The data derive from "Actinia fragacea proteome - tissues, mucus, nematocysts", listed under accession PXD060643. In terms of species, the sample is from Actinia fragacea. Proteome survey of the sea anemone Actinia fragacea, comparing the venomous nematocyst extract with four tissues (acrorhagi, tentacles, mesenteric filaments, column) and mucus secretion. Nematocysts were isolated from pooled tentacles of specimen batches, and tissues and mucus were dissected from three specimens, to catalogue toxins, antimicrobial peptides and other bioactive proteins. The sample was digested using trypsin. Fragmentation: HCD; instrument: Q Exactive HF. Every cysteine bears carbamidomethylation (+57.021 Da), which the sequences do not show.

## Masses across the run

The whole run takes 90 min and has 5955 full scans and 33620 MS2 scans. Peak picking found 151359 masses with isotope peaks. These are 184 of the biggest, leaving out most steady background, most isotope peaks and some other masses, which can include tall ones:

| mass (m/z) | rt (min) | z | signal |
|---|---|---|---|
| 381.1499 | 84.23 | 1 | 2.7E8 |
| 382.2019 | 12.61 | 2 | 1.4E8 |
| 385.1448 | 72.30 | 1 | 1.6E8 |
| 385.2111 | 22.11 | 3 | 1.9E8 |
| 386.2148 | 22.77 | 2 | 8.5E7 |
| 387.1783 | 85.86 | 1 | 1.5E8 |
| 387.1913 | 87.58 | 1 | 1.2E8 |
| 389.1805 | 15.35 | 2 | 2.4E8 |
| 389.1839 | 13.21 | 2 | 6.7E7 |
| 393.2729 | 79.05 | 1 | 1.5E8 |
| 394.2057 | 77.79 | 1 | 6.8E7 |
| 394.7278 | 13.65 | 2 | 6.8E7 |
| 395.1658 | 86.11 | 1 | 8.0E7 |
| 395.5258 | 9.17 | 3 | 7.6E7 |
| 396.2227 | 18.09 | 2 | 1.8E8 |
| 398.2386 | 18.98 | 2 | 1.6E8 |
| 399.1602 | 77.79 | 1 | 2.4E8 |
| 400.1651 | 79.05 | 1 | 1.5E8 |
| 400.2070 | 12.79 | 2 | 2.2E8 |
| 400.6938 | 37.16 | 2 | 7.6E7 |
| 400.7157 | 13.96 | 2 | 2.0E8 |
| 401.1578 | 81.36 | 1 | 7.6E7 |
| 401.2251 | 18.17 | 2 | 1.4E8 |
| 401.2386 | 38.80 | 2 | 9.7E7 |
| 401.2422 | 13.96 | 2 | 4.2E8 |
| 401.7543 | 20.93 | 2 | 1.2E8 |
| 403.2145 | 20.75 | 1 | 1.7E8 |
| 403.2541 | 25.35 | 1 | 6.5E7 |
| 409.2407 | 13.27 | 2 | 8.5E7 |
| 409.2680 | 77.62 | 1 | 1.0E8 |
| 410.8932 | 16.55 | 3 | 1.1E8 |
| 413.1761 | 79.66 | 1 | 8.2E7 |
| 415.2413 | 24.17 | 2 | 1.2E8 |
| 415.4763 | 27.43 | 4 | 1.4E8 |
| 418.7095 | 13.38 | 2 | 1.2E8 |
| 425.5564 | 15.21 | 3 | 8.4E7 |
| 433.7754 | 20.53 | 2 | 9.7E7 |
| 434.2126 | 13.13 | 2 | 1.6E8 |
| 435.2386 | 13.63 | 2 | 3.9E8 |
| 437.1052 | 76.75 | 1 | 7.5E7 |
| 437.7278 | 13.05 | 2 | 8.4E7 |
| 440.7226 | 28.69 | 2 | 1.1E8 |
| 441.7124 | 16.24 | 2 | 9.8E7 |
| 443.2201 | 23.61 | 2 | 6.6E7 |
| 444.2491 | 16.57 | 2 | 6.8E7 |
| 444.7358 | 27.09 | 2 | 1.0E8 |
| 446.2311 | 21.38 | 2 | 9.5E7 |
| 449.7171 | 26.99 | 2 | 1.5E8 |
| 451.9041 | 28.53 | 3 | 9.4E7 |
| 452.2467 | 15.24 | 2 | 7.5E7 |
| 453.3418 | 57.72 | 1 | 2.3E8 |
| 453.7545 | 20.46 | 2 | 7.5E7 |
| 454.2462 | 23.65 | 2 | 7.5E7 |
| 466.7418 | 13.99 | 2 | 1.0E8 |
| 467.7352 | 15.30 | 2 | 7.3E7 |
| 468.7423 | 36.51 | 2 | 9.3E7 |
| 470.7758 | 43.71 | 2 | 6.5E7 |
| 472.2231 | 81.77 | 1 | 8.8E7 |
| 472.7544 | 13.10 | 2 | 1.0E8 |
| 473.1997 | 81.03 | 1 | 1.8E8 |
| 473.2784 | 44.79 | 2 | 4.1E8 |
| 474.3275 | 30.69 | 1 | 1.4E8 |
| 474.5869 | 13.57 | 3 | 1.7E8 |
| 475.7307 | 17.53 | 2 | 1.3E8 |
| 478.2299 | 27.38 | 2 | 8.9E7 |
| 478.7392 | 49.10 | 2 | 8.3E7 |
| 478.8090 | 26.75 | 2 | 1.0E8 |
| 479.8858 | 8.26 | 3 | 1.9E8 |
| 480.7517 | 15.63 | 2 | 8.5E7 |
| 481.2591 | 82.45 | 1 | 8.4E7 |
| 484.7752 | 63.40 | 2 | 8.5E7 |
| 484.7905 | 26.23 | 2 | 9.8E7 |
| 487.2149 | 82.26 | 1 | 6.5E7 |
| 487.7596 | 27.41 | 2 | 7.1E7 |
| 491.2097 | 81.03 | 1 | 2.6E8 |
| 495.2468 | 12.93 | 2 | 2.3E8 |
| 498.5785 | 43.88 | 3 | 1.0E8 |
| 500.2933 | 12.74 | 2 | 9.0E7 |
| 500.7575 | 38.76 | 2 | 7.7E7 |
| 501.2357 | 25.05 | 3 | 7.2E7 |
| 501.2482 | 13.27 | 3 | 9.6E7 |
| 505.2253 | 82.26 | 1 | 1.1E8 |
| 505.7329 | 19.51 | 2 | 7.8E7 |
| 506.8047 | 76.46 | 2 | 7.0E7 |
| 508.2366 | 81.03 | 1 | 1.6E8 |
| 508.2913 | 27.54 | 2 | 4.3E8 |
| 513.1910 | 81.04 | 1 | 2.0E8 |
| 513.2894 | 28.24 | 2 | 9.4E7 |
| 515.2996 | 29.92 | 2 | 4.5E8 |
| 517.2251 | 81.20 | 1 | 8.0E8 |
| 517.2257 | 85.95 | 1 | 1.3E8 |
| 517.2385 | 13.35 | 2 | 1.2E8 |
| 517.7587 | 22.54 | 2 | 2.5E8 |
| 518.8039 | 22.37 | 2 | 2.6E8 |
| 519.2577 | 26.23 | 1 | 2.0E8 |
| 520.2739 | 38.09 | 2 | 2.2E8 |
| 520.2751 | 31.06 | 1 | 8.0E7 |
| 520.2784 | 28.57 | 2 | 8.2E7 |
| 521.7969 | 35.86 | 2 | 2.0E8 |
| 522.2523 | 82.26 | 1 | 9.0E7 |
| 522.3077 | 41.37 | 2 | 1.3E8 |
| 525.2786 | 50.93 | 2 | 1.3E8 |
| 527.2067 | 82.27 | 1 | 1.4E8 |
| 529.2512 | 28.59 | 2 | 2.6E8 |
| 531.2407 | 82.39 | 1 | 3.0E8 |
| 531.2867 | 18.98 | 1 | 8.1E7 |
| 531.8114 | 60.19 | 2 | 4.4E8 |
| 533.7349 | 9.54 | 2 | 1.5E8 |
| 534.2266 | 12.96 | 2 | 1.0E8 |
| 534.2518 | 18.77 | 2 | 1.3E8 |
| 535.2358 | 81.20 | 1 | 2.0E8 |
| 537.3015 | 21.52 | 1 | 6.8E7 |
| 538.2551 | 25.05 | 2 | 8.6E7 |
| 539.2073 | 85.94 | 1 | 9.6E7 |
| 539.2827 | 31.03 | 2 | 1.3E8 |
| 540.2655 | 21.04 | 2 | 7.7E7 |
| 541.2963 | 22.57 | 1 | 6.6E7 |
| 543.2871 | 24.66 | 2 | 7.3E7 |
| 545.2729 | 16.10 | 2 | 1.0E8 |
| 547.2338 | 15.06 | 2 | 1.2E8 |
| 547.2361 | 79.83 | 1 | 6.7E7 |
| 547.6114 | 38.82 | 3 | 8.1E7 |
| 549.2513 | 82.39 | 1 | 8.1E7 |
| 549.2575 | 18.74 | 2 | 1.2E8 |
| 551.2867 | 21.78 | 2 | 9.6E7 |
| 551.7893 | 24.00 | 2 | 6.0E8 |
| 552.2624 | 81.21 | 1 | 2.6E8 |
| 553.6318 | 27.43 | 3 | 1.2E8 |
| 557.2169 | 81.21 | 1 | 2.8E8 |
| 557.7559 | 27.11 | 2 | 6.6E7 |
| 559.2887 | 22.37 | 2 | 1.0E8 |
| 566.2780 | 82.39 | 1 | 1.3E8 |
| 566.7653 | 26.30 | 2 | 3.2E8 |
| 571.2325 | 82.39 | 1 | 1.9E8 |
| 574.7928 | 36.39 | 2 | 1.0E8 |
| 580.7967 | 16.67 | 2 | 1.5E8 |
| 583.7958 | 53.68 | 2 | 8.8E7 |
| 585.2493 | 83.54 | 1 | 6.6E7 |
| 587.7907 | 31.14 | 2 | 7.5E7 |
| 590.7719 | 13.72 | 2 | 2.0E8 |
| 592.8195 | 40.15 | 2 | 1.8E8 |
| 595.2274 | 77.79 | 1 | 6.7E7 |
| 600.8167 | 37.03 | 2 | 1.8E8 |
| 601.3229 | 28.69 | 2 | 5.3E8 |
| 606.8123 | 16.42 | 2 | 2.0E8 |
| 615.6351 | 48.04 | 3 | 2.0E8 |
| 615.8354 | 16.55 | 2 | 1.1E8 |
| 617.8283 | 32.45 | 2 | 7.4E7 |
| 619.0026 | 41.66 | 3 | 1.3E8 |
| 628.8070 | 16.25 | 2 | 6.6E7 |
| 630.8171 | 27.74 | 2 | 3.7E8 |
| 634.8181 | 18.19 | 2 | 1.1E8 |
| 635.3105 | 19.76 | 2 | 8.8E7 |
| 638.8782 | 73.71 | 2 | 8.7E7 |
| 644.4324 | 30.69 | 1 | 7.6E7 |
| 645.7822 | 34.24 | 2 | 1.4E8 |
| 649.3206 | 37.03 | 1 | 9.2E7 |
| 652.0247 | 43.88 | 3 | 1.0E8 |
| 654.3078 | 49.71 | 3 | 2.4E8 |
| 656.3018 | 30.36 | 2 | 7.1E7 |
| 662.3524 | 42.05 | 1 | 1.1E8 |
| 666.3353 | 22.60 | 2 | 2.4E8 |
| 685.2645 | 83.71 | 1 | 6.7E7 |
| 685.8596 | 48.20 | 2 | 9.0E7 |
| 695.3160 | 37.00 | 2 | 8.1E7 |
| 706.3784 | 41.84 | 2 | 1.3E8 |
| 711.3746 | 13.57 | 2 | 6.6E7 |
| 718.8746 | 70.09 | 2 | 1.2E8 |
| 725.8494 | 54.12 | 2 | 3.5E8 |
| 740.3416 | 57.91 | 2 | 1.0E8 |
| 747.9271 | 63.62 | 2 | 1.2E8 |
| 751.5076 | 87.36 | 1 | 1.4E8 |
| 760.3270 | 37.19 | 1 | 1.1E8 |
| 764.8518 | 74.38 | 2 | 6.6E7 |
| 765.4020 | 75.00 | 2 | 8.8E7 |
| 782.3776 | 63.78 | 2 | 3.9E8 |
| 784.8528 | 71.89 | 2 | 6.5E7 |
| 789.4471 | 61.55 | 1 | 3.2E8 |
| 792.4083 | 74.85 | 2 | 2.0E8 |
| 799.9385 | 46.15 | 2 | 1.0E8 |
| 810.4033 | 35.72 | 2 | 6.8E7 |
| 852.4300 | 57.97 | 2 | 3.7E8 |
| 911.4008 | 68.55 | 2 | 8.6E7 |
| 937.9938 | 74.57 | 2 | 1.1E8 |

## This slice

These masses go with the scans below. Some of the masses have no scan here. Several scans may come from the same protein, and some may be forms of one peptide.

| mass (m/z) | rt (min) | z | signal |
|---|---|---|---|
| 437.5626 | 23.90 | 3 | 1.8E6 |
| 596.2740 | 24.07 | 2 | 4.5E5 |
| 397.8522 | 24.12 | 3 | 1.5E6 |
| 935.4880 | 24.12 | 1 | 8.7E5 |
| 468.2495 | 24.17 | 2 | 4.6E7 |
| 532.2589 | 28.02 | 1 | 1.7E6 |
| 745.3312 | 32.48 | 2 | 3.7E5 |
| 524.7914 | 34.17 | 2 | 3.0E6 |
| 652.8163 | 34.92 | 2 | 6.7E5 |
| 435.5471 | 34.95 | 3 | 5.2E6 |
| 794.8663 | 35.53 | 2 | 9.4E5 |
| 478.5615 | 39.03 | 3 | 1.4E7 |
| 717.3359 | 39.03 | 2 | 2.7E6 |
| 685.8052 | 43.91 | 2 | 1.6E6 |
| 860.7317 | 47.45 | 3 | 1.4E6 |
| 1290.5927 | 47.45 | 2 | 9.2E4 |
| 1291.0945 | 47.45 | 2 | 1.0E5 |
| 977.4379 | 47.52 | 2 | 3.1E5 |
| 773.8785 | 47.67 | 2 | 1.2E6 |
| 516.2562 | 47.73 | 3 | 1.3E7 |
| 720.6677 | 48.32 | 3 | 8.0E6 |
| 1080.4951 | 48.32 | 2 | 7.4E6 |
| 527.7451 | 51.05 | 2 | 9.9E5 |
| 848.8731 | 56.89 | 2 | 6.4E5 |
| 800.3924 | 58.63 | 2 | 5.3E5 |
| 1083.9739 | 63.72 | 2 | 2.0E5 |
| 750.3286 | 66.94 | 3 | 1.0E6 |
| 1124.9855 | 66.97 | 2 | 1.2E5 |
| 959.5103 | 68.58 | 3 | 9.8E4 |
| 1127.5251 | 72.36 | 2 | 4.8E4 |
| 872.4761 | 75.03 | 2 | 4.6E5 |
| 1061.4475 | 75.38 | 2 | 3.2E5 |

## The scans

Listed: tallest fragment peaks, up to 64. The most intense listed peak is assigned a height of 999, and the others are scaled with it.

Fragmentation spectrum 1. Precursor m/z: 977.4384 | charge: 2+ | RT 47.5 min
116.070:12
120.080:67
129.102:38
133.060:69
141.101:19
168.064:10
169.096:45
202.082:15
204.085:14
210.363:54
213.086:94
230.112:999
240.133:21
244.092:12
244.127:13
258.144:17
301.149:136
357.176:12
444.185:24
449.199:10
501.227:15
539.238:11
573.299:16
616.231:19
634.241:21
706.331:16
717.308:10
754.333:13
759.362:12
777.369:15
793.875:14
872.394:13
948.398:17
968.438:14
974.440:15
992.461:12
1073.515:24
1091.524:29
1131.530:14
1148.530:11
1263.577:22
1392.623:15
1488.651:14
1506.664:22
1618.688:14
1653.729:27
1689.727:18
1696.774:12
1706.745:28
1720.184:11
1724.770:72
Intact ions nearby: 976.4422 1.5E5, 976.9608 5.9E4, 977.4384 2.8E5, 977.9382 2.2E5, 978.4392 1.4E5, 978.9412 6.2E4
Match: EKYGIDATNVGDEGGFAPN
Certainty: 0.99
Peak identities: 230.112 (y(2)), 301.149 (y(3)), 213.086 (y(2)-NH3), 1724.770 (b(17)), 133.060 (y(1)), 120.080 (imm. F), 169.096 (int. AP), 1091.524 (b(10)), 1706.745 (b(17)-H2O), 1653.729 (b(16)), 1073.515 (b(10)-H2O), 1263.577 (b(12)), 1506.664 (b(15)), 240.133 (b(2)-H2O), 141.101 (int. AP-CO), 258.144 (b(2)), 573.299 (b(5)-H2O), 706.331 (b(6)), 777.369 (b(7)), 974.440 (b(9)-H2O), 1392.623 (b(13)), 1131.530 (b(11)-NH3), 968.438 (prec-H2O²⁺), 1488.651 (b(15)-H2O), 759.362 (b(7)-H2O), 244.092 (int. EGG), 992.461 (b(9)), 357.176 (int. GIDA), 1696.774 (a(17)), 449.199 (int. YGID)

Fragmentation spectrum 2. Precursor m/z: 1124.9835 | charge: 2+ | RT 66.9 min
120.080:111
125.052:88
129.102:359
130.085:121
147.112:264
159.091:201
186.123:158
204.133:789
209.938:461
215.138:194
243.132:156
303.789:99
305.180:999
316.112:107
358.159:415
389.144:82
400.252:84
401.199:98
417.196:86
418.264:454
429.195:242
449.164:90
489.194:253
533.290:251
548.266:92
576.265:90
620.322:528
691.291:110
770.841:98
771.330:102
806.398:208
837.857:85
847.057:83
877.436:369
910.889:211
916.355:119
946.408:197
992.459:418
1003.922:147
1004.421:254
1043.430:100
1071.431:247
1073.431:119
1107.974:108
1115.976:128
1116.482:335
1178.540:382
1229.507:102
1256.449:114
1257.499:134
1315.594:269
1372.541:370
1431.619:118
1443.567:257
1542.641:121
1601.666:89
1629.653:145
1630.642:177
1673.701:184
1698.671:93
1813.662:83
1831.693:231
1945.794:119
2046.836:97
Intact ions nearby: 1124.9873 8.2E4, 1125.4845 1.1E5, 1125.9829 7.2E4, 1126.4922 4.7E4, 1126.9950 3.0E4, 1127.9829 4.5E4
Match: IEDAFDQDHWDAWSDLTGK
Certainty: 0.99
Peak identities: 305.180 (y(3)), 204.133 (y(2)), 620.322 (y(6)), 418.264 (y(4)), 992.459 (y(9)), 358.159 (b(3)), 1178.540 (y(10)), 1372.541 (b(11)), 877.436 (y(8)), 129.102 (y(1)-H2O), 1116.482 (prec-NH3²⁺), 1315.594 (y(11)), 147.112 (y(1)), 1443.567 (b(12)), 1004.421 (y(17)²⁺ M+1), 533.290 (y(5)), 1071.431 (b(9)), 429.195 (b(4)), 1831.693 (b(15)), 910.889 (y(15)²⁺), 806.398 (y(7)), 159.091 (imm. W), 946.408 (y(16)²⁺), 215.138 (a(2)), 1673.701 (y(14)), 186.123 (y(2)-H2O), 243.132 (b(2)), 1003.922 (y(17)²⁺), 1629.653 (b(13)), 1257.499 (b(10)), 1115.976 (prec-H2O²⁺), 130.085 (y(1)-NH3), 916.355 (b(15)²⁺), 120.080 (imm. F), 691.291 (b(6)), 316.112 (int. EDA), 1229.507 (a(10)), 771.330 (y(13)-NH3²⁺), 1043.430 (b(18)-NH3²⁺), 770.841 (y(13)-H2O²⁺), 401.199 (a(4)), 1698.671 (b(14)-H2O), 548.266 (a(5)), 576.265 (b(5)), 449.164 (int. DAFD), 417.196 (int. SDLT), 400.252 (y(4)-H2O), 389.144 (int. WSD)

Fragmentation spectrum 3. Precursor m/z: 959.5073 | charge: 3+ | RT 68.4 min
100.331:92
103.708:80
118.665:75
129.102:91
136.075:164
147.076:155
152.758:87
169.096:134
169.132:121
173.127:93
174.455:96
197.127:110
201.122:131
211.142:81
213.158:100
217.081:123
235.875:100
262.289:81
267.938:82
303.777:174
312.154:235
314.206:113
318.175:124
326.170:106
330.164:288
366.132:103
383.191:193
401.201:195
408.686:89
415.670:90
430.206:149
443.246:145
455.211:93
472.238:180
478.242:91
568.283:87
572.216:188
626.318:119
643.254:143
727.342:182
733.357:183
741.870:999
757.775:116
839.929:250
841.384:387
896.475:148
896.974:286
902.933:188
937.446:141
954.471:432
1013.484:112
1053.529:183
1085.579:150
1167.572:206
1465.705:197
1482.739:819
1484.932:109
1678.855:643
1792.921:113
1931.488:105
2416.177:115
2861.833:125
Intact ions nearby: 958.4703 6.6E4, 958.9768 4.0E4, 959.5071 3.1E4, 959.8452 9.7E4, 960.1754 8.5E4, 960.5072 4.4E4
Match: ISELAGNSTVILPVPAFNVINGGSHAGNK
Certainty: 0.90
Peak identities: 741.870 (y(15)²⁺), 1482.739 (y(15)), 1678.855 (y(17)), 954.471 (y(10)), 841.384 (y(9)), 330.164 (b(3)), 896.974 (y(18)²⁺ M+1), 839.929 (y(17)²⁺), 312.154 (b(3)-H2O), 1167.572 (y(12)), 1465.705 (y(15)-NH3), 401.201 (int. SELA), 1053.529 (y(11)), 733.357 (y(15)-NH3²⁺), 727.342 (y(8)), 1085.579 (b(11)), 430.206 (int. PAFN), 896.475 (y(18)²⁺), 443.246 (b(4)), 937.446 (y(10)-NH3), 169.096 (int. PA), 201.122 (b(2)), 318.175 (y(3)), 217.081 (int. SE), 169.132 (int. PV-CO), 314.206 (int. TVI), 197.127 (int. PV), 213.158 (int. VI), 173.127 (a(2)), 129.102 (y(1)-H2O), 211.142 (int. LP)

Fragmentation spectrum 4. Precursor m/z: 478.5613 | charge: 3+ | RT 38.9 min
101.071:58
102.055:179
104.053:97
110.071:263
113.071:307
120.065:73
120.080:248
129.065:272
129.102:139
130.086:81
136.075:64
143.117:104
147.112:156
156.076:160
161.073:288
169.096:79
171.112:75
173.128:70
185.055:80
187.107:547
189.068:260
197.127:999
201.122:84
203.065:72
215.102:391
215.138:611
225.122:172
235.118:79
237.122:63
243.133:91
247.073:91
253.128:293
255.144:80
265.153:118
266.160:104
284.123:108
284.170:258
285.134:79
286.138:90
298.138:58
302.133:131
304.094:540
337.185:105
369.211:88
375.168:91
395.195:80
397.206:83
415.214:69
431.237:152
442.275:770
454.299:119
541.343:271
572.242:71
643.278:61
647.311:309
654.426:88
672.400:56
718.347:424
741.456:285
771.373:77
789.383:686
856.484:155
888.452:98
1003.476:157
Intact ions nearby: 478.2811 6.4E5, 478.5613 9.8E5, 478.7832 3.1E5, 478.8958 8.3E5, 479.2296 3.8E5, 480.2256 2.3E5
Match: EIGMDVAASEFHK
Certainty: 0.99
Peak identities: 789.383 (y(7)), 215.138 (a(2)), 304.094 (int. GMD), 718.347 (y(6)), 647.311 (y(5)), 110.071 (imm. H), 284.170 (y(2)), 120.080 (imm. F), 102.055 (a(1)), 225.122 (b(2)-H2O), 1003.476 (y(9)), 147.112 (y(1)), 431.237 (y(3)), 129.102 (y(1)-H2O), 266.160 (y(2)-H2O), 888.452 (y(8)), 104.053 (imm. M), 243.133 (b(2)), 286.138 (int. DVA), 130.086 (y(1)-NH3), 395.195 (y(7)²⁺), 771.373 (y(7)-H2O)

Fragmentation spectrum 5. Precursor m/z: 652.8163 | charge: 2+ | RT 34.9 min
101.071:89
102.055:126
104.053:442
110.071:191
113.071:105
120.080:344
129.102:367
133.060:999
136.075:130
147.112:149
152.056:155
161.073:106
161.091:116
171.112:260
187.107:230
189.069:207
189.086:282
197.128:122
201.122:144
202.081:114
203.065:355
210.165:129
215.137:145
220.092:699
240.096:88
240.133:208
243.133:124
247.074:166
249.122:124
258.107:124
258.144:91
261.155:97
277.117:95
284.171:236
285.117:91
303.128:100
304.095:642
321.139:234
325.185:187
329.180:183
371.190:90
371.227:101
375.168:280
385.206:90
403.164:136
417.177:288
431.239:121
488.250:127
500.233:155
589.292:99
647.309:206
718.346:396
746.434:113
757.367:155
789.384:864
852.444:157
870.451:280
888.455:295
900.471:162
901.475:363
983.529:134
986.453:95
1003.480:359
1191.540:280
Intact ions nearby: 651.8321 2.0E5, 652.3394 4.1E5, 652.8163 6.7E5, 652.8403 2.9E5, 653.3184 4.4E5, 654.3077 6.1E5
Compared with scan 4, the neutral mass is about 129.04 Da lighter. Shared peaks include scan 4's y(1), y(2), y(3), y(5), y(6), y(7), y(8) and y(9).
Match: IGMDVAASEFHK
Certainty: 0.99
Peak identities: 789.384 (y(7)), 304.095 (int. GMD), 104.053 (imm. M), 718.346 (y(6)), 129.102 (y(1)-H2O), 1003.480 (y(9)), 120.080 (imm. F), 888.455 (y(8)), 417.177 (b(4)), 870.451 (y(8)-H2O), 1191.540 (y(11)), 171.112 (b(2)), 284.171 (y(2)), 647.309 (y(5)), 110.071 (imm. H), 329.180 (int. VAAS), 147.112 (y(1)), 403.164 (int. GMDV), 102.055 (imm. E), 431.239 (y(3)), 986.453 (y(9)-NH3)

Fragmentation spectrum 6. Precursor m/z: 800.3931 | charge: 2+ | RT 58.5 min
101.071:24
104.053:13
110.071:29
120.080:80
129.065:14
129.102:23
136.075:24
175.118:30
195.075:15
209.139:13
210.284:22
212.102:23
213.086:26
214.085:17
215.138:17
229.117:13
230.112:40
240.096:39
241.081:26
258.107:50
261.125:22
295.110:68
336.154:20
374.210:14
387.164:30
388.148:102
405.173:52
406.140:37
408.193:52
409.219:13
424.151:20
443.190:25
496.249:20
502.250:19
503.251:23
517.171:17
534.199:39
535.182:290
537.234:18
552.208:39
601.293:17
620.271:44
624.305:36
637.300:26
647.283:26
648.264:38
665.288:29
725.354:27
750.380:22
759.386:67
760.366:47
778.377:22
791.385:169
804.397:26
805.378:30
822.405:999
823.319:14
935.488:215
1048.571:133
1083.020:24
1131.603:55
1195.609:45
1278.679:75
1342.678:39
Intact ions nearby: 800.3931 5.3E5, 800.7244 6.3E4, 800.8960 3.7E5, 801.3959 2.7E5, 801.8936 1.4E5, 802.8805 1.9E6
Match: QEFM(ox)LLPTGASSFR
Certainty: 0.99
Peak identities: 822.405 (y(8)), 535.182 (b(4)-NH3), 935.488 (y(9)), 791.385 (prec-H2O²⁺), 1048.571 (y(10)), 388.148 (b(3)-NH3), 120.080 (imm. F), 1278.679 (y(12)-CH4SO), 295.110 (int. FM(ox)), 1131.603 (y(11)-CH4SO), 408.193 (int. FM(ox)L), 405.173 (b(3)), 258.107 (b(2)), 760.366 (b(6)-H2O), 1195.609 (y(11)), 230.112 (a(2)), 1342.678 (y(12)), 240.096 (b(2)-H2O), 552.208 (b(4)), 534.199 (b(4)-H2O), 648.264 (b(5)-NH3), 406.140 (int. EFM(ox)-H2O), 624.305 (y(6)), 175.118 (y(1)), 387.164 (b(3)-H2O), 805.378 (y(8)-NH3), 665.288 (b(5)), 725.354 (y(7)), 241.081 (b(2)-NH3), 647.283 (b(5)-H2O), 637.300 (a(5)), 804.397 (y(8)-H2O), 101.071 (a(1)), 778.377 (b(6)), 750.380 (a(6)), 261.125 (int. M(ox)L), 424.151 (int. EFM(ox)), 496.249 (y(4)), 537.234 (int. EFM(ox)L), 601.293 (b(5)-CH4SO), 129.065 (int. GA), 374.210 (int. M(ox)LL), 409.219 (y(3)), 104.053 (imm. M)

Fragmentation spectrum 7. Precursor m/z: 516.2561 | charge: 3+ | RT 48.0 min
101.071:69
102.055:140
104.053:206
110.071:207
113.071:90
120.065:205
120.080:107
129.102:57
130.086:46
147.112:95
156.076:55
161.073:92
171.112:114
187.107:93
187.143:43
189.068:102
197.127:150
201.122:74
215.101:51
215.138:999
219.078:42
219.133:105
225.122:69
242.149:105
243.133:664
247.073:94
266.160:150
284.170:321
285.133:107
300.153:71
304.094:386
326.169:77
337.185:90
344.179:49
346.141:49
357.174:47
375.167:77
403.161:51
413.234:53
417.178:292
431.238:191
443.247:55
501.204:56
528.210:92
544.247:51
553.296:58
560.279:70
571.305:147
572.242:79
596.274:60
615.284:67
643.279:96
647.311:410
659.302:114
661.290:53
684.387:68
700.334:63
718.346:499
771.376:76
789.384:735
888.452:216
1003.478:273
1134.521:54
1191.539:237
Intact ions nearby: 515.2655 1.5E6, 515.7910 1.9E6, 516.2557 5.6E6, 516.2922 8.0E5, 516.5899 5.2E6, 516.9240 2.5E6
Compared with scan 4, this peptide measures about 113.08 Da heavier. Shared peaks include scan 4's y(1), y(2), y(3), y(5), y(6), y(7), y(8) and y(9).
Match: IEIGMDVAASEFHK
Certainty: 0.99
Peak identities: 215.138 (a(2)), 789.384 (y(7)), 243.133 (b(2)), 718.346 (y(6)), 647.311 (y(5)), 304.094 (int. GMD), 284.170 (y(2)), 417.178 (int. IGMD), 1003.478 (y(9)), 1191.539 (y(11)), 888.452 (y(8)), 110.071 (imm. H), 104.053 (imm. M), 431.238 (y(3)), 266.160 (y(2)-H2O), 102.055 (imm. E), 171.112 (int. IG), 659.302 (b(6)), 120.080 (imm. F), 285.133 (int. FH), 242.149 (int. VAA), 189.068 (int. GM), 147.112 (y(1)), 247.073 (int. MD), 187.107 (int. DV-CO), 161.073 (int. GM-CO), 771.376 (y(7)-H2O), 300.153 (int. EIG), 560.279 (y(4)), 225.122 (b(2)-H2O), 700.334 (y(6)-H2O), 596.274 (y(11)²⁺), 129.102 (y(1)-H2O), 501.204 (int. SEFH), 1134.521 (y(10)), 413.234 (b(4)), 215.101 (int. DV), 403.161 (int. GMDV), 346.141 (int. MDV), 357.174 (int. DVAA), 130.086 (y(1)-NH3), 219.078 (int. MD-CO)

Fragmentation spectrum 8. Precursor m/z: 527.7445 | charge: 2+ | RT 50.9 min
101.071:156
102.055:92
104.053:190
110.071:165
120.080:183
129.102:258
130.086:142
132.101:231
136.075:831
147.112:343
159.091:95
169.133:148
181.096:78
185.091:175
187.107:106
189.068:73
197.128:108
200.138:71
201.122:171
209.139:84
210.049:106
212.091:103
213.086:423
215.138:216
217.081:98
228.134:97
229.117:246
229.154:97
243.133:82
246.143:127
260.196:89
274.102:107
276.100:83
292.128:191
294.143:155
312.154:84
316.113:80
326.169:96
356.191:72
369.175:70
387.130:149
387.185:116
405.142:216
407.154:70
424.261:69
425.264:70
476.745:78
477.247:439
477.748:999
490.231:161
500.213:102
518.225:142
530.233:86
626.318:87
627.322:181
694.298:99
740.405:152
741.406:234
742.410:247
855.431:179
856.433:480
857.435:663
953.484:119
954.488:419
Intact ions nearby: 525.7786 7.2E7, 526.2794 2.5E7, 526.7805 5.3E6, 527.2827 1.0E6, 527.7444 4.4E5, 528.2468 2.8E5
Match: MGSEIYQNL
Certainty: 0.95
Peak identities: 136.075 (imm. Y), 229.117 (y(2)-NH3), 132.101 (y(1)), 405.142 (b(4)), 104.053 (imm. M), 490.231 (a(5)), 101.071 (imm. Q), 387.130 (b(4)-H2O), 518.225 (b(5)), 246.143 (y(2)), 387.185 (int. GSEI), 274.102 (int. GSE), 500.213 (b(5)-H2O), 228.134 (y(2)-H2O), 102.055 (imm. E), 276.100 (b(3)), 189.068 (b(2)), 356.191 (y(3)-H2O)

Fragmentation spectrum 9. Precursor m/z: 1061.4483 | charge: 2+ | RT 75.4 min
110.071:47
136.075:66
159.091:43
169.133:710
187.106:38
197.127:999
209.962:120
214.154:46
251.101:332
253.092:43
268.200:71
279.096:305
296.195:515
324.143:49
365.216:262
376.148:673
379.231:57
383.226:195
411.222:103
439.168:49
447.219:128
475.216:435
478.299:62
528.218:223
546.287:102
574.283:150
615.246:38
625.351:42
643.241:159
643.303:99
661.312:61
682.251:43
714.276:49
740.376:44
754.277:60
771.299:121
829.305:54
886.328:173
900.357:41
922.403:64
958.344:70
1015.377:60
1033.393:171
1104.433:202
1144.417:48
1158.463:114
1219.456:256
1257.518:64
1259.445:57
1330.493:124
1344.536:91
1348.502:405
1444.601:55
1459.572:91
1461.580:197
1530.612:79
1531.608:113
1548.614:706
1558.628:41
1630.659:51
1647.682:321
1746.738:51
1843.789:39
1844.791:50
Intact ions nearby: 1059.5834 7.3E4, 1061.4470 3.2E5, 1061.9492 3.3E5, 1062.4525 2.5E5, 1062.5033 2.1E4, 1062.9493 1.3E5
Match: DYPVVSIEDAFDQDHWDA
Certainty: 0.99
Peak identities: 197.127 (int. PV), 169.133 (int. PV-CO), 1548.614 (y(13)), 376.148 (b(3)), 296.195 (int. PVV), 475.216 (b(4)), 1348.502 (y(11)), 251.101 (a(2)), 1647.682 (y(14)), 279.096 (b(2)), 1219.456 (y(10)), 528.218 (y(4)), 1104.433 (y(9)), 1461.580 (y(12)), 383.226 (int. PVVS), 886.328 (y(7)), 1033.393 (y(8)), 643.241 (y(5)), 574.283 (b(5)), 447.219 (a(4)), 1330.493 (y(11)-H2O), 771.299 (y(6)), 1531.608 (y(13)-H2O M+1), 546.287 (a(5)), 643.303 (b(6)-H2O), 1530.612 (y(13)-H2O), 136.075 (imm. Y), 922.403 (y(16)²⁺), 661.312 (b(6)), 754.277 (y(6)-NH3), 1015.377 (y(8)-H2O), 1746.738 (y(15)), 1630.659 (y(14)-NH3), 1844.791 (y(16) M+1), 324.143 (int. HW), 439.168 (int. DHW), 110.071 (imm. H), 253.092 (int. DH), 159.091 (imm. W), 625.351 (int. PVVSIE), 1843.789 (y(16)), 187.106 (int. VS)

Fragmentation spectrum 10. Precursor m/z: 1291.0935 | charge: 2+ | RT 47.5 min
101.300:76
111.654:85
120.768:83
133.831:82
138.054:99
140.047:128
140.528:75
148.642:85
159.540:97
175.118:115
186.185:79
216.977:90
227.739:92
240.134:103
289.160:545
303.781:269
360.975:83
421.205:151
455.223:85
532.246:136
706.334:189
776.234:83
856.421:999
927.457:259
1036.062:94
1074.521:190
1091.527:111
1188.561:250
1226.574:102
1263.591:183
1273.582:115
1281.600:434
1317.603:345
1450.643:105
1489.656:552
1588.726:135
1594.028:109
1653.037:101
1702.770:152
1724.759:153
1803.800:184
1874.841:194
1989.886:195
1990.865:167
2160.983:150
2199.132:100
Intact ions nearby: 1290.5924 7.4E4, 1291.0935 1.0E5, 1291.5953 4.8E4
Match: EKYGIDATNVGDEGGFAPNIQDNR with an M+1 precursor
Certainty: 0.99
Peak identities: 856.421 (y(7)), 1489.656 (y(14)), 289.160 (y(2)), 1281.600 (prec-H2O²⁺), 1317.603 (y(12)), 927.457 (y(8)), 1188.561 (y(11)), 1989.886 (y(19)), 1874.841 (y(18)), 1074.521 (y(9)), 706.334 (b(6)), 1803.800 (y(17)), 1263.591 (b(12)), 1724.759 (b(17)), 1702.770 (y(16)), 421.205 (b(3)), 532.246 (y(4)), 1588.726 (y(15)), 175.118 (y(1)), 1091.527 (b(10)), 240.134 (b(2)-H2O)

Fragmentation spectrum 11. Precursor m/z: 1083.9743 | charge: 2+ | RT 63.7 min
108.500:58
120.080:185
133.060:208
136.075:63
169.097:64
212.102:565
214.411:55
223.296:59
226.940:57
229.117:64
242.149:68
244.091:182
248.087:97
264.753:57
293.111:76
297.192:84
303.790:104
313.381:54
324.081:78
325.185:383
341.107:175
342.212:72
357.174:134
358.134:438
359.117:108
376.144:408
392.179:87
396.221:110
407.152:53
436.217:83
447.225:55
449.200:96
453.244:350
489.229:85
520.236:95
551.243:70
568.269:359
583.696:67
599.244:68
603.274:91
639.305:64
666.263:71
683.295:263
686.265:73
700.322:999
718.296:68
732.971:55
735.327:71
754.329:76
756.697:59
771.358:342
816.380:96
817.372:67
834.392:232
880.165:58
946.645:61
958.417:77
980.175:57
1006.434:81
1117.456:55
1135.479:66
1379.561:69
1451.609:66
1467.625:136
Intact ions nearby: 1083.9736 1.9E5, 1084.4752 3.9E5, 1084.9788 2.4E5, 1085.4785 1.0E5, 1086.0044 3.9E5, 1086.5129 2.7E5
Match: YGIDATNVGDEGGFAPNIQDN
Certainty: 0.99
Peak identities: 700.322 (y(6)), 212.102 (int. PN), 358.134 (y(3)-H2O), 376.144 (y(3)), 325.185 (int. PNI), 568.269 (int. PNIQD), 453.244 (int. PNIQ), 771.358 (y(7)), 683.295 (y(6)-NH3), 834.392 (b(8)), 133.060 (y(1)), 120.080 (imm. F), 244.091 (int. QD), 1467.625 (b(15)), 357.174 (int. IQD), 396.221 (int. APNI), 359.117 (y(3)-NH3), 248.087 (y(2)), 449.200 (b(4)), 816.380 (b(8)-H2O), 520.236 (b(5)), 603.274 (y(5)), 489.229 (y(4)), 1006.434 (b(10)), 958.417 (y(9)-NH3), 754.329 (y(7)-NH3), 735.327 (b(7)), 1379.561 (b(14)-NH3), 242.149 (int. IQ), 718.296 (b(7)-NH3), 817.372 (b(8)-NH3), 1135.479 (b(11)), 169.097 (int. AP), 229.117 (int. ID), 136.075 (imm. Y)

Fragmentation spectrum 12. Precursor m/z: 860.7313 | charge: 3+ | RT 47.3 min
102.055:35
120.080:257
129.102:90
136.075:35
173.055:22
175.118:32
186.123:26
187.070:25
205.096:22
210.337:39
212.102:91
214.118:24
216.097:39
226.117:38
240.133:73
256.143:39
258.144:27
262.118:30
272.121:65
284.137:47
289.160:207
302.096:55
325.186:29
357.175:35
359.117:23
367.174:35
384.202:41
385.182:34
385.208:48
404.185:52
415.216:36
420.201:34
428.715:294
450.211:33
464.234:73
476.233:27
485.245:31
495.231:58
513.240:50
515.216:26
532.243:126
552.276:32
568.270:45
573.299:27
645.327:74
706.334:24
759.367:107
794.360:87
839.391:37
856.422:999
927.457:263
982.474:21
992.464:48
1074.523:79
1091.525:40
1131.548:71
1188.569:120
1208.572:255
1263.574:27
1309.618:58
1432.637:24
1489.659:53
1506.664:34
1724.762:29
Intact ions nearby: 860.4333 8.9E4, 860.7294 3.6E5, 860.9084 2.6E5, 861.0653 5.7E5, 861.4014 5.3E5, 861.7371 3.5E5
Relative to scan 1, this peptide measures about 626.31 Da heavier. The peaks in common include that scan's b(2), b(6), b(9), b(10), b(12), b(15) and b(17). Shifted by that mass: that scan's y(1) to 759.367 (y(6) here), y(2) to 856.422 (y(7) here), y(3) to 927.457 (y(8) here).
Match: EKYGIDATNVGDEGGFAPNIQDNR
Certainty: 0.99
Peak identities: 856.422 (y(7)), 428.715 (y(7)²⁺), 927.457 (y(8)), 120.080 (imm. F), 289.160 (y(2)), 532.243 (y(4)), 1188.569 (y(11)), 759.367 (y(6)), 212.102 (int. PN), 1074.523 (y(9)), 645.327 (y(5)), 240.133 (b(2)-H2O), 464.234 (y(8)²⁺), 1131.548 (y(10)), 272.121 (int. VGD), 302.096 (int. GDE), 1489.659 (y(14)), 404.185 (y(3)), 992.464 (b(9)), 568.270 (int. PNIQD), 1091.525 (b(10)), 216.097 (int. TN), 839.391 (y(7)-NH3), 136.075 (imm. Y), 357.175 (int. IQD), 102.055 (a(1)), 1506.664 (b(15)), 420.201 (y(7)-NH3²⁺), 175.118 (y(1)), 262.118 (int. GGF), 325.186 (int. PNI), 1724.762 (b(17)), 573.299 (b(5)-H2O), 1263.574 (b(12)), 258.144 (b(2)), 515.216 (y(4)-NH3), 186.123 (int. NV-CO), 187.070 (int. DA), 1432.637 (y(13)), 214.118 (int. NV), 706.334 (b(6)), 359.117 (int. GDEG), 173.055 (int. GD), 205.096 (int. GF)

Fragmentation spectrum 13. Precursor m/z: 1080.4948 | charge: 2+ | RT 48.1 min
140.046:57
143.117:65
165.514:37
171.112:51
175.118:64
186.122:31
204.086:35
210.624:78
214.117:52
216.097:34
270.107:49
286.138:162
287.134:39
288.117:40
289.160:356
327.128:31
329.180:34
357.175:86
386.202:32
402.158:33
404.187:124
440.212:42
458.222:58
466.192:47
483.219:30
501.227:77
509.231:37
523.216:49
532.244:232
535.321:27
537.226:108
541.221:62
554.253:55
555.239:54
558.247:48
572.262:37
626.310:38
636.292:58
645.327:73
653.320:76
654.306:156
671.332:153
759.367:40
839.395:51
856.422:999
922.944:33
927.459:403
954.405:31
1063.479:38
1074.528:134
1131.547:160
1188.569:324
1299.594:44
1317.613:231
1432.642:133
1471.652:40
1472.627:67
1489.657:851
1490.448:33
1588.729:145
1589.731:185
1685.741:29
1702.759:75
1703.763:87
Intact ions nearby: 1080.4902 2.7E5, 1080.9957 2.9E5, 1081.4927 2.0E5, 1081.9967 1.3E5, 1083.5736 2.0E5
Against scan 12, this peptide measures about 420.20 Da lighter. Recurring here: that scan's y(6), y(7), y(8), y(9), y(10), y(11), y(13) and y(14). Shifted by that mass: scan 12's b(6) to 286.138 (b(3) here), b(9) to 572.262 (b(6) here), b(10) to 671.332 (b(7) here).
Match: GIDATNVGDEGGFAPNIQDNR
Certainty: 0.99
Peak identities: 856.422 (y(7)), 1489.657 (y(14)), 927.459 (y(8)), 289.160 (y(2)), 1188.569 (y(11)), 532.244 (y(4)), 1317.613 (y(12)), 1589.731 (y(15) M+1), 286.138 (b(3)), 1131.547 (y(10)), 654.306 (b(7)-NH3), 671.332 (b(7)), 1588.729 (y(15)), 1074.528 (y(9)), 1432.642 (y(13)), 404.187 (y(3)), 1703.763 (y(16) M+1), 357.175 (b(4)), 653.320 (b(7)-H2O), 1702.759 (y(16)), 645.327 (y(5)), 1472.627 (y(14)-NH3), 143.117 (a(2)), 175.118 (y(1)), 458.222 (b(5)), 554.253 (b(6)-H2O), 555.239 (b(6)-NH3), 214.117 (int. NV), 171.112 (b(2)), 839.395 (y(7)-NH3), 270.107 (int. DAT-H2O), 1299.594 (y(12)-H2O), 440.212 (b(5)-H2O), 759.367 (y(6)), 1471.652 (y(14)-H2O), 288.117 (int. DAT), 287.134 (int. ATN), 572.262 (b(6)), 329.180 (a(4)), 216.097 (int. TN), 402.158 (int. DATN), 386.202 (int. ATNV), 954.405 (b(10)-H2O), 186.122 (int. NV-CO), 1685.741 (y(16)-NH3)

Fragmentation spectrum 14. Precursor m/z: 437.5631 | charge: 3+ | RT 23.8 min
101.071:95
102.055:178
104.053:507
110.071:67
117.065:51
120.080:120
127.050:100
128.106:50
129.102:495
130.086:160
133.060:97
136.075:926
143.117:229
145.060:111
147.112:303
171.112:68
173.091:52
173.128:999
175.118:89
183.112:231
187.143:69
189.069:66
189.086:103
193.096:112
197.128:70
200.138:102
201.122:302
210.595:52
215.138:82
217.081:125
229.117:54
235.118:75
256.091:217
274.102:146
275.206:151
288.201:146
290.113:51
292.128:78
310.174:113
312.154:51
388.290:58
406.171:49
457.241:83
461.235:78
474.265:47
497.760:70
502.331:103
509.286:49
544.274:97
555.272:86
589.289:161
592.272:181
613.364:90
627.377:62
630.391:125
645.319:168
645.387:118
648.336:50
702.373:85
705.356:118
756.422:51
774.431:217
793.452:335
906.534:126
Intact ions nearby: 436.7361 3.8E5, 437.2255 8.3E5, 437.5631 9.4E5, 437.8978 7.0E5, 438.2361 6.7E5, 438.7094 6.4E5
Against scan 8, this peptide measures about 256.19 Da heavier. Recurring here: scan 8's b(2). Shifted by that mass: scan 8's y(1) to 388.290 (y(3) here), y(2) to 502.331 (y(4) here).
Match: MGSEIYQNLKK
Certainty: 0.99
Peak identities: 136.075 (imm. Y), 104.053 (imm. M), 129.102 (y(1)-H2O), 793.452 (y(6)), 147.112 (y(1)), 256.091 (int. GSE-H2O), 102.055 (imm. E), 130.086 (y(1)-NH3), 275.206 (y(2)), 274.102 (int. GSE), 906.534 (y(7)), 630.391 (y(5)), 502.331 (y(4)), 101.071 (imm. Q), 613.364 (y(5)-NH3), 189.069 (b(2)), 388.290 (y(3)), 406.171 (int. YQN), 509.286 (y(8)-H2O²⁺)

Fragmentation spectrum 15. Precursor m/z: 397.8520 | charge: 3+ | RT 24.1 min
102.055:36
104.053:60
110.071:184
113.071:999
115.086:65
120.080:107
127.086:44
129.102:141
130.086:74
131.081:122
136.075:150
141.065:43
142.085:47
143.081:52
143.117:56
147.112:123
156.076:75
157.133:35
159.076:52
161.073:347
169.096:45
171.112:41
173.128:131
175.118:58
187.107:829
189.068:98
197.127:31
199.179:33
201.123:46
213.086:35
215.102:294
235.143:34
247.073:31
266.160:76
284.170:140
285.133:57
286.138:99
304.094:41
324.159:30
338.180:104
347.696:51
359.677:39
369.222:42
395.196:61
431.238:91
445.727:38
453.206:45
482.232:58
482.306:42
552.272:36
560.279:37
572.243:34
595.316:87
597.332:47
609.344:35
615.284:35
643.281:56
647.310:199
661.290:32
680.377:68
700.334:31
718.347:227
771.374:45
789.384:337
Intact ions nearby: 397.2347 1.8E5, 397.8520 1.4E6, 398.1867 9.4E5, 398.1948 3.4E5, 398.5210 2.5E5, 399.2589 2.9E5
Compared with scan 5, this peptide measures about 113.08 Da lighter. Recurring here: scan 5's y(1), y(2), y(3), y(5), y(6) and y(7). Shifted by that mass: scan 5's b(4) to 304.094 (b(3) here).
Match: GMDVAASEFHK
Certainty: 0.99
Peak identities: 161.073 (a(2)), 789.384 (y(7)), 718.347 (y(6)), 647.310 (y(5)), 110.071 (imm. H), 129.102 (y(1)-H2O), 284.170 (y(2)), 147.112 (y(1)), 120.080 (imm. F), 286.138 (int. DVA), 189.068 (b(2)), 431.238 (y(3)), 266.160 (y(2)-H2O), 130.086 (y(1)-NH3), 395.196 (y(7)²⁺), 104.053 (imm. M), 771.374 (y(7)-H2O), 304.094 (b(3)), 359.677 (y(6)²⁺), 560.279 (y(4)), 102.055 (imm. E), 700.334 (y(6)-H2O), 324.159 (y(5)²⁺)

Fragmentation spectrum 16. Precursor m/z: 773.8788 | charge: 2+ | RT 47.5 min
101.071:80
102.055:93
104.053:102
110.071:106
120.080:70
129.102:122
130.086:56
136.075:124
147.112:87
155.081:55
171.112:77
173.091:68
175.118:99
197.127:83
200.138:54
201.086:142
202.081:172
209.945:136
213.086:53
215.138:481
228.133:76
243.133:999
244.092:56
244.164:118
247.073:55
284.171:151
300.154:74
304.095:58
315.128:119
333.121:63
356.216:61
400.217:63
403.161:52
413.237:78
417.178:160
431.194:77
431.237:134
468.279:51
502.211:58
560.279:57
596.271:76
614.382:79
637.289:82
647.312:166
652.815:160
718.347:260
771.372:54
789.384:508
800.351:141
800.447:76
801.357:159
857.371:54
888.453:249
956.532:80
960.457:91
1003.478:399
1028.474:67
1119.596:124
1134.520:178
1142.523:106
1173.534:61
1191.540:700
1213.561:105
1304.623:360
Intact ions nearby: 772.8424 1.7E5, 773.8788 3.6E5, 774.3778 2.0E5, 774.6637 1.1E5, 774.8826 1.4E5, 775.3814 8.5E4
The same neutral mass as scan 7, at another charge and at about the same time. Recurring here: scan 7's y(5), y(6), y(7), y(8), y(9), y(10), y(11) and y(11)²⁺.
Match: IEIGMDVAASEFHK
Certainty: 0.99
Peak identities: 243.133 (b(2)), 1191.540 (y(11)), 789.384 (y(7)), 215.138 (a(2)), 1003.478 (y(9)), 1304.623 (y(12)), 718.347 (y(6)), 888.453 (y(8)), 1134.520 (y(10)), 647.312 (y(5)), 417.178 (int. IGMD), 652.815 (y(12)²⁺), 284.171 (y(2)), 431.237 (y(3)), 129.102 (y(1)-H2O), 110.071 (imm. H), 104.053 (imm. M), 102.055 (imm. E), 147.112 (y(1)), 413.237 (b(4)), 171.112 (int. IG), 431.194 (int. EIGM), 596.271 (y(11)²⁺), 300.154 (int. EIG), 120.080 (imm. F), 1173.534 (y(11)-H2O), 356.216 (b(3)), 304.095 (int. GMD), 560.279 (y(4)), 130.086 (y(1)-NH3), 247.073 (int. MD), 771.372 (y(7)-H2O), 403.161 (int. GMDV)

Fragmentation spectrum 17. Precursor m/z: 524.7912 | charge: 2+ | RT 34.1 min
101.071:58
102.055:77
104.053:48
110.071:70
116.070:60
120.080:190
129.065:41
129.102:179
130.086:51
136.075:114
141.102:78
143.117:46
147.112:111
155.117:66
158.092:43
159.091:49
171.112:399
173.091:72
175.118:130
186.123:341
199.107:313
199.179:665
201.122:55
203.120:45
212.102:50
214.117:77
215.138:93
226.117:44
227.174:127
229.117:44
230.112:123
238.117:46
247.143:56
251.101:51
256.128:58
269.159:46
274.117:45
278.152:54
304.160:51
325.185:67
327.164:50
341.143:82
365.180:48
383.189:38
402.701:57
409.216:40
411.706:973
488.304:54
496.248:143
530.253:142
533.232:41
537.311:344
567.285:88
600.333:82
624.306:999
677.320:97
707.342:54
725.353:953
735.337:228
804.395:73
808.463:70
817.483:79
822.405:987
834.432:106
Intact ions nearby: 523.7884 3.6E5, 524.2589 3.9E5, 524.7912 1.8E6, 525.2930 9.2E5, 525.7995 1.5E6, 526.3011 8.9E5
Against scan 6, the neutral mass is about 551.20 Da lighter. The peaks in common include scan 6's y(1), y(3), y(4), y(6), y(7) and y(8). Moved by the same mass: that scan's b(6) to 227.174 (b(2) here).
Match: LLPTGASSFR
Certainty: 0.99
Peak identities: 624.306 (y(6)), 822.405 (y(8)), 411.706 (y(8)²⁺), 725.353 (y(7)), 199.179 (a(2)), 171.112 (int. PT-CO), 199.107 (int. PT), 120.080 (imm. F), 496.248 (y(4)), 175.118 (y(1)), 227.174 (b(2)), 230.112 (int. TGA), 567.285 (y(5)), 804.395 (y(8)-H2O), 101.071 (int. GA-CO), 256.128 (int. PTG), 402.701 (y(8)-H2O²⁺), 707.342 (y(7)-H2O), 212.102 (int. TGA-H2O), 327.164 (int. PTGA), 238.117 (int. PTG-H2O), 158.092 (y(1)-NH3), 129.065 (int. GA), 409.216 (y(3))

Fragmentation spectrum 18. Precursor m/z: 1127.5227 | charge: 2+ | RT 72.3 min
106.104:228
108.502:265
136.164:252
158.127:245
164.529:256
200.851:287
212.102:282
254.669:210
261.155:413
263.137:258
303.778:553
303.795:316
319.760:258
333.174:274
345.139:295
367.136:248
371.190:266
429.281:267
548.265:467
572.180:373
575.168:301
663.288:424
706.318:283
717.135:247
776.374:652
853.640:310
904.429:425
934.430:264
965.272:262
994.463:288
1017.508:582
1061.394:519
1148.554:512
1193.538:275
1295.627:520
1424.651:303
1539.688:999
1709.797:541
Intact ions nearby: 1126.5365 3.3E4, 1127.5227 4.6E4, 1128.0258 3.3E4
Match: VTDQTGIDEFMLQLDGTENK
Certainty: 0.99
Peak identities: 1539.688 (y(13)), 776.374 (y(7)), 1017.508 (y(9)), 1709.797 (y(15)), 1295.627 (y(11)), 1148.554 (y(10)), 548.265 (y(5)), 904.429 (y(8)), 663.288 (y(6)), 261.155 (y(2)), 1424.651 (y(12)), 345.139 (int. TDQ)

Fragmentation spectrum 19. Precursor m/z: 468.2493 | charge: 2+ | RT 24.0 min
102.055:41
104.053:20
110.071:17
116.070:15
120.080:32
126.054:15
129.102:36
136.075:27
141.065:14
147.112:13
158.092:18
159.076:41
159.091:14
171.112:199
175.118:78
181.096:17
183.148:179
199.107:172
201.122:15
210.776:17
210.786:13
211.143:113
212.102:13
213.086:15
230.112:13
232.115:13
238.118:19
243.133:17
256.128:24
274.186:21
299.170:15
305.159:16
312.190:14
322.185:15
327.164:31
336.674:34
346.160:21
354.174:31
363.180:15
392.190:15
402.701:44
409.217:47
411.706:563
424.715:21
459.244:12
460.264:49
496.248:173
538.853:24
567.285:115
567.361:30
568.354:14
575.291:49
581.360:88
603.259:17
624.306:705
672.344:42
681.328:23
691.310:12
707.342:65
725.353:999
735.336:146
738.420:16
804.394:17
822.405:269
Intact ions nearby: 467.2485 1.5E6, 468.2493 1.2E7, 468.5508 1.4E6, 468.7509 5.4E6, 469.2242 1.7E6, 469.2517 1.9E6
Compared with scan 17, the neutral mass is about 113.08 Da lighter. Recurring here: that scan's y(1), y(3), y(4), y(5), y(6), y(7), y(8) and y(8)²⁺.
Match: LPTGASSFR
Certainty: 0.99
Peak identities: 725.353 (y(7)), 624.306 (y(6)), 411.706 (y(8)²⁺), 822.405 (y(8)), 171.112 (int. PT-CO), 183.148 (a(2)), 496.248 (y(4)), 199.107 (int. PT), 567.285 (y(5)), 211.143 (b(2)), 175.118 (y(1)), 707.342 (y(7)-H2O), 409.217 (y(3)), 402.701 (y(8)-H2O²⁺), 159.076 (int. TG), 120.080 (imm. F), 354.174 (y(7)-H2O²⁺), 327.164 (int. PTGA), 256.128 (int. PTG), 238.118 (int. PTG-H2O), 158.092 (y(1)-NH3), 804.394 (y(8)-H2O), 181.096 (int. PT-H2O), 305.159 (y(2)-NH3), 322.185 (y(2)), 363.180 (y(7)²⁺), 392.190 (y(3)-NH3), 312.190 (b(3)), 141.065 (int. TG-H2O), 230.112 (int. TGA), 212.102 (int. TGA-H2O), 459.244 (prec-H2O²⁺)

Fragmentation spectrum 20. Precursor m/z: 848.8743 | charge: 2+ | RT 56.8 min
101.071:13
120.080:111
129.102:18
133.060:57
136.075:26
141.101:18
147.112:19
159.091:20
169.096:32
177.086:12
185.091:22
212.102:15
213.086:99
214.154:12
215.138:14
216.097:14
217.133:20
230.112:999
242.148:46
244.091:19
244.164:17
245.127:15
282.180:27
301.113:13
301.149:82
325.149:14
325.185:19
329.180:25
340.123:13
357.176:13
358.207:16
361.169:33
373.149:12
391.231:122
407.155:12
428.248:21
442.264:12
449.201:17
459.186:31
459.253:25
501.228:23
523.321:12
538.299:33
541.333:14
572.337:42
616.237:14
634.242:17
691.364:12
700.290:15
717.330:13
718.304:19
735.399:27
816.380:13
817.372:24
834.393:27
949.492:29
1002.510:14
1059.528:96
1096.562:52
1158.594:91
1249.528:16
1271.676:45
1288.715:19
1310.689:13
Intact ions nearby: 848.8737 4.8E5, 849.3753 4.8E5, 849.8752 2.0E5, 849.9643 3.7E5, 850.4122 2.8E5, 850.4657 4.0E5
Compared with scan 1, this peptide measures about 257.13 Da lighter. Recurring here: scan 1's y(1), y(2) and y(3). Shifted by that mass: scan 1's b(6) to 449.201 (b(4) here), b(10) to 834.393 (b(8) here), b(15) to 1249.528 (b(13) here).
Match: YGIDATNVGDEGGFAPN
Certainty: 0.90
Peak identities: 230.112 (y(2)), 120.080 (imm. F), 213.086 (y(2)-NH3), 301.149 (y(3)), 133.060 (y(1)), 169.096 (int. AP), 834.393 (b(8)), 136.075 (imm. Y), 817.372 (b(8)-NH3), 244.091 (int. EGG), 718.304 (b(7)-NH3), 141.101 (int. AP-CO), 449.201 (b(4)), 1249.528 (b(13)), 212.102 (y(2)-H2O), 216.097 (int. TN), 357.176 (int. GIDA), 816.380 (b(8)-H2O)

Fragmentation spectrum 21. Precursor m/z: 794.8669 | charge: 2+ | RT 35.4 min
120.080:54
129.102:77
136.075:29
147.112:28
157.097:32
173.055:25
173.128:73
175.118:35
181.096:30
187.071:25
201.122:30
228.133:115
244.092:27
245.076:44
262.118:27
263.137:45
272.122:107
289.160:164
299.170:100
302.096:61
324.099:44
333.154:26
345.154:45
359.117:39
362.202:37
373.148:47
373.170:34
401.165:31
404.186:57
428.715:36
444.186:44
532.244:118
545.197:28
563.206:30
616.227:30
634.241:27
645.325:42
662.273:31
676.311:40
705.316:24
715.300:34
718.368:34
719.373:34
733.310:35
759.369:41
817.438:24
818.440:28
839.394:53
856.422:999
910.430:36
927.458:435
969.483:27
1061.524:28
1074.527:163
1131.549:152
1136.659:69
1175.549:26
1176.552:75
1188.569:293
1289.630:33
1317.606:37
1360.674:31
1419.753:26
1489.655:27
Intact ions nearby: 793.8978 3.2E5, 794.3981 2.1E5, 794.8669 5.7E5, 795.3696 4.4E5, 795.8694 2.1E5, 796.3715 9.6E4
Compared with scan 13, the neutral mass is about 571.26 Da lighter. Recurring here: that scan's y(6), y(7), y(8), y(9), y(10), y(11), y(12) and y(14).
Match: VGDEGGFAPNIQDNR
Certainty: 0.99
Peak identities: 856.422 (y(7)), 927.458 (y(8)), 1188.569 (y(11)), 289.160 (y(2)), 1074.527 (y(9)), 1131.549 (y(10)), 532.244 (y(4)), 228.133 (int. NI), 272.122 (b(3)), 129.102 (a(2)), 302.096 (int. GDE), 404.186 (y(3)), 120.080 (imm. F), 839.394 (y(7)-NH3), 245.076 (int. DE), 645.325 (y(5)), 759.369 (y(6)), 359.117 (int. GDEG), 1317.606 (y(12)), 428.715 (y(7)²⁺), 910.430 (y(8)-NH3), 175.118 (y(1)), 733.310 (b(8)), 715.300 (b(8)-H2O), 373.170 (a(4)), 157.097 (b(2)), 662.273 (b(7)), 401.165 (b(4)), 244.092 (int. QD), 262.118 (int. GGF), 1489.655 (y(14)), 333.154 (int. GGFA), 187.071 (int. EG), 173.055 (int. GD), 705.316 (a(8))

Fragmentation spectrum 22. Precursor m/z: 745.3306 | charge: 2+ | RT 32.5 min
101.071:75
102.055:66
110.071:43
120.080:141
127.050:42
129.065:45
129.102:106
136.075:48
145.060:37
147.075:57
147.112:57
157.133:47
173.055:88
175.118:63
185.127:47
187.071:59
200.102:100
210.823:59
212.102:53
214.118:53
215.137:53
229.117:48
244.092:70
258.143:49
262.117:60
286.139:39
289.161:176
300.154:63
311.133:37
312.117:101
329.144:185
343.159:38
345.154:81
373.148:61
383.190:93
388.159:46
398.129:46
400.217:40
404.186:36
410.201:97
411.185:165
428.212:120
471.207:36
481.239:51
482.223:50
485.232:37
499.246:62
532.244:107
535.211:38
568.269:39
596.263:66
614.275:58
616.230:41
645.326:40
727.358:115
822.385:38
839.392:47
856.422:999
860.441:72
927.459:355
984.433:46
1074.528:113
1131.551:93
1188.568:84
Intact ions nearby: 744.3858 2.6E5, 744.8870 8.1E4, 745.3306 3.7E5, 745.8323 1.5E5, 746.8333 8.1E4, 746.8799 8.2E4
Relative to scan 21, the neutral mass is about 99.07 Da lighter. Shared peaks include that scan's y(3), y(4), y(5), y(7), y(8), y(9), y(10) and y(11). Shifted by that mass: scan 21's b(3) to 173.055 (b(2) here).
Match: GDEGGFAPNIQDNR
Certainty: 0.99
Peak identities: 856.422 (y(7)), 927.459 (y(8)), 289.161 (y(2)), 120.080 (imm. F), 1074.528 (y(9)), 532.244 (y(4)), 1131.551 (y(10)), 173.055 (b(2)), 1188.568 (y(11)), 101.071 (imm. Q), 244.092 (int. QD), 102.055 (imm. E), 175.118 (y(1)), 262.117 (int. GGF), 187.071 (int. EG), 212.102 (int. PN), 839.392 (y(7)-NH3), 398.129 (b(5)-H2O), 616.230 (b(7)-H2O), 645.326 (y(5)), 568.269 (int. PNIQD), 145.060 (a(2)), 404.186 (y(3))

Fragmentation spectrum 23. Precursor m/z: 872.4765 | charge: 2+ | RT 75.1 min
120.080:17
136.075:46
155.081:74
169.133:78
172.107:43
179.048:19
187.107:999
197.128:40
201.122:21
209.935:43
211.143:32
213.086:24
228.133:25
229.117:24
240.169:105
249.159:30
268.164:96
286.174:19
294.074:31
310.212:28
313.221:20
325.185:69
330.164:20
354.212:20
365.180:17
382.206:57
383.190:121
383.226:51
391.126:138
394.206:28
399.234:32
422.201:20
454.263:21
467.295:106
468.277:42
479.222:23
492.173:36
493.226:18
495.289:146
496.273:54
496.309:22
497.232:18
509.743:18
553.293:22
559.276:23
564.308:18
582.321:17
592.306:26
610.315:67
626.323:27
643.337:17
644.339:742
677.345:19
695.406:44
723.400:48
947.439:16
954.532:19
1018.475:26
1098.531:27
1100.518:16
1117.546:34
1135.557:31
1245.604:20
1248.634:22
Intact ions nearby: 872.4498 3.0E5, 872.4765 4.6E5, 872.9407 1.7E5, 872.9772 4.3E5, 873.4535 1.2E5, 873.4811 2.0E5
Match: YISELAGNSTVILPVPA
Certainty: 0.90
Peak identities: 187.107 (y(2)), 268.164 (y(3)-H2O), 383.226 (y(4)), 136.075 (imm. Y), 1117.546 (b(11)-H2O), 1135.557 (b(11)), 249.159 (a(2)), 310.212 (int. LPV), 1018.475 (b(10)-H2O), 1248.634 (b(12)), 496.309 (y(5)), 330.164 (int. ISE), 286.174 (y(3)), 677.345 (b(6)), 493.226 (b(4))

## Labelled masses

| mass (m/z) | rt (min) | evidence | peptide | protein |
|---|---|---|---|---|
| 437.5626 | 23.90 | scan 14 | MGSEIYQNLKK | Enolase (A0A6P8I1G4) |
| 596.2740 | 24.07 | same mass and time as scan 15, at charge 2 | GMDVAASEFHK | Enolase (A0A6P8I1G4) |
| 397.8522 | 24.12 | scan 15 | GMDVAASEFHK | Enolase (A0A6P8I1G4) |
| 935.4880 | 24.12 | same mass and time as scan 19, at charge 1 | LPTGASSFR | Enolase (A0A6P8I1G4) |
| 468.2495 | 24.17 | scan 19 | LPTGASSFR | Enolase (A0A6P8I1G4) |
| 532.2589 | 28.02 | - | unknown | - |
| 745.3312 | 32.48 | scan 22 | GDEGGFAPNIQDNR | Enolase (A0A6P8I1G4) |
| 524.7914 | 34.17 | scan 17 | LLPTGASSFR | Enolase (A0A6P8I1G4) |
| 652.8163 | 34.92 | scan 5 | IGMDVAASEFHK | Enolase (A0A6P8I1G4) |
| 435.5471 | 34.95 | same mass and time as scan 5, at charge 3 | IGMDVAASEFHK | Enolase (A0A6P8I1G4) |
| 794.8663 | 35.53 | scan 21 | VGDEGGFAPNIQDNR | Enolase (A0A6P8I1G4) |
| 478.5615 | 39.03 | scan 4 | EIGMDVAASEFHK | Enolase (A0A6P8I1G4) |
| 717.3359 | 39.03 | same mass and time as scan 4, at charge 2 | EIGMDVAASEFHK | Enolase (A0A6P8I1G4) |
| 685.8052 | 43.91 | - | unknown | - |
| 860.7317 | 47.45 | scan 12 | EKYGIDATNVGDEGGFAPNIQDNR | Enolase (A0A6P8I1G4) |
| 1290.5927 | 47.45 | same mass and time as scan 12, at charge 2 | EKYGIDATNVGDEGGFAPNIQDNR | Enolase (A0A6P8I1G4) |
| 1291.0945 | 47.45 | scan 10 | EKYGIDATNVGDEGGFAPNIQDNR with an M+1 precursor | Enolase (A0A6P8I1G4) |
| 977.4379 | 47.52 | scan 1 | EKYGIDATNVGDEGGFAPN | Enolase (A0A6P8I1G4) |
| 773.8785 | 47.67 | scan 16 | IEIGMDVAASEFHK | Enolase (A0A6P8I1G4) |
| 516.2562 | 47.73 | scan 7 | IEIGMDVAASEFHK | Enolase (A0A6P8I1G4) |
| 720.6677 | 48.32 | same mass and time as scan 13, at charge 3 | GIDATNVGDEGGFAPNIQDNR | Enolase (A0A6P8I1G4) |
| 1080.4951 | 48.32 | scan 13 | GIDATNVGDEGGFAPNIQDNR | Enolase (A0A6P8I1G4) |
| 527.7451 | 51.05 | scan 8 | MGSEIYQNL | Enolase (A0A6P8I1G4) |
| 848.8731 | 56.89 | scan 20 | YGIDATNVGDEGGFAPN | Enolase (A0A6P8I1G4) |
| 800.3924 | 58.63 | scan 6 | QEFM(ox)LLPTGASSFR | Enolase (A0A6P8I1G4) |
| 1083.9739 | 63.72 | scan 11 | YGIDATNVGDEGGFAPNIQDN | Enolase (A0A6P8I1G4) |
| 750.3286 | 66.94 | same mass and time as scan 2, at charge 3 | IEDAFDQDHWDAWSDLTGK | Enolase (A0A6P8I1G4) |
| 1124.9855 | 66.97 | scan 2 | IEDAFDQDHWDAWSDLTGK | Enolase (A0A6P8I1G4) |
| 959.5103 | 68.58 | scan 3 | ISELAGNSTVILPVPAFNVINGGSHAGNK | Enolase (A0A6P8I1G4) |
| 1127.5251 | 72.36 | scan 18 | VTDQTGIDEFMLQLDGTENK | Enolase (A0A6P8I1G4) |
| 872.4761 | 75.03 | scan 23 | YISELAGNSTVILPVPA | Enolase (A0A6P8I1G4) |
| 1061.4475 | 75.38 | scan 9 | DYPVVSIEDAFDQDHWDA | Enolase (A0A6P8I1G4) |

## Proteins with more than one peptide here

- Scans 1, 2, 3, 4, 5, 6, 7, 8, 9, 10, 11, 12, 13, 14, 15, 16, 17, 18, 19, 20, 21, 22 and 23: 21 peptides of Enolase (LOC116297526, A0A6P8I1G4, Actinia tenebrosa). These scans cover residues 130-149, 179-208, 212-225, 230-240, 244-267, 286-299 and 333-357 of its 480 residues.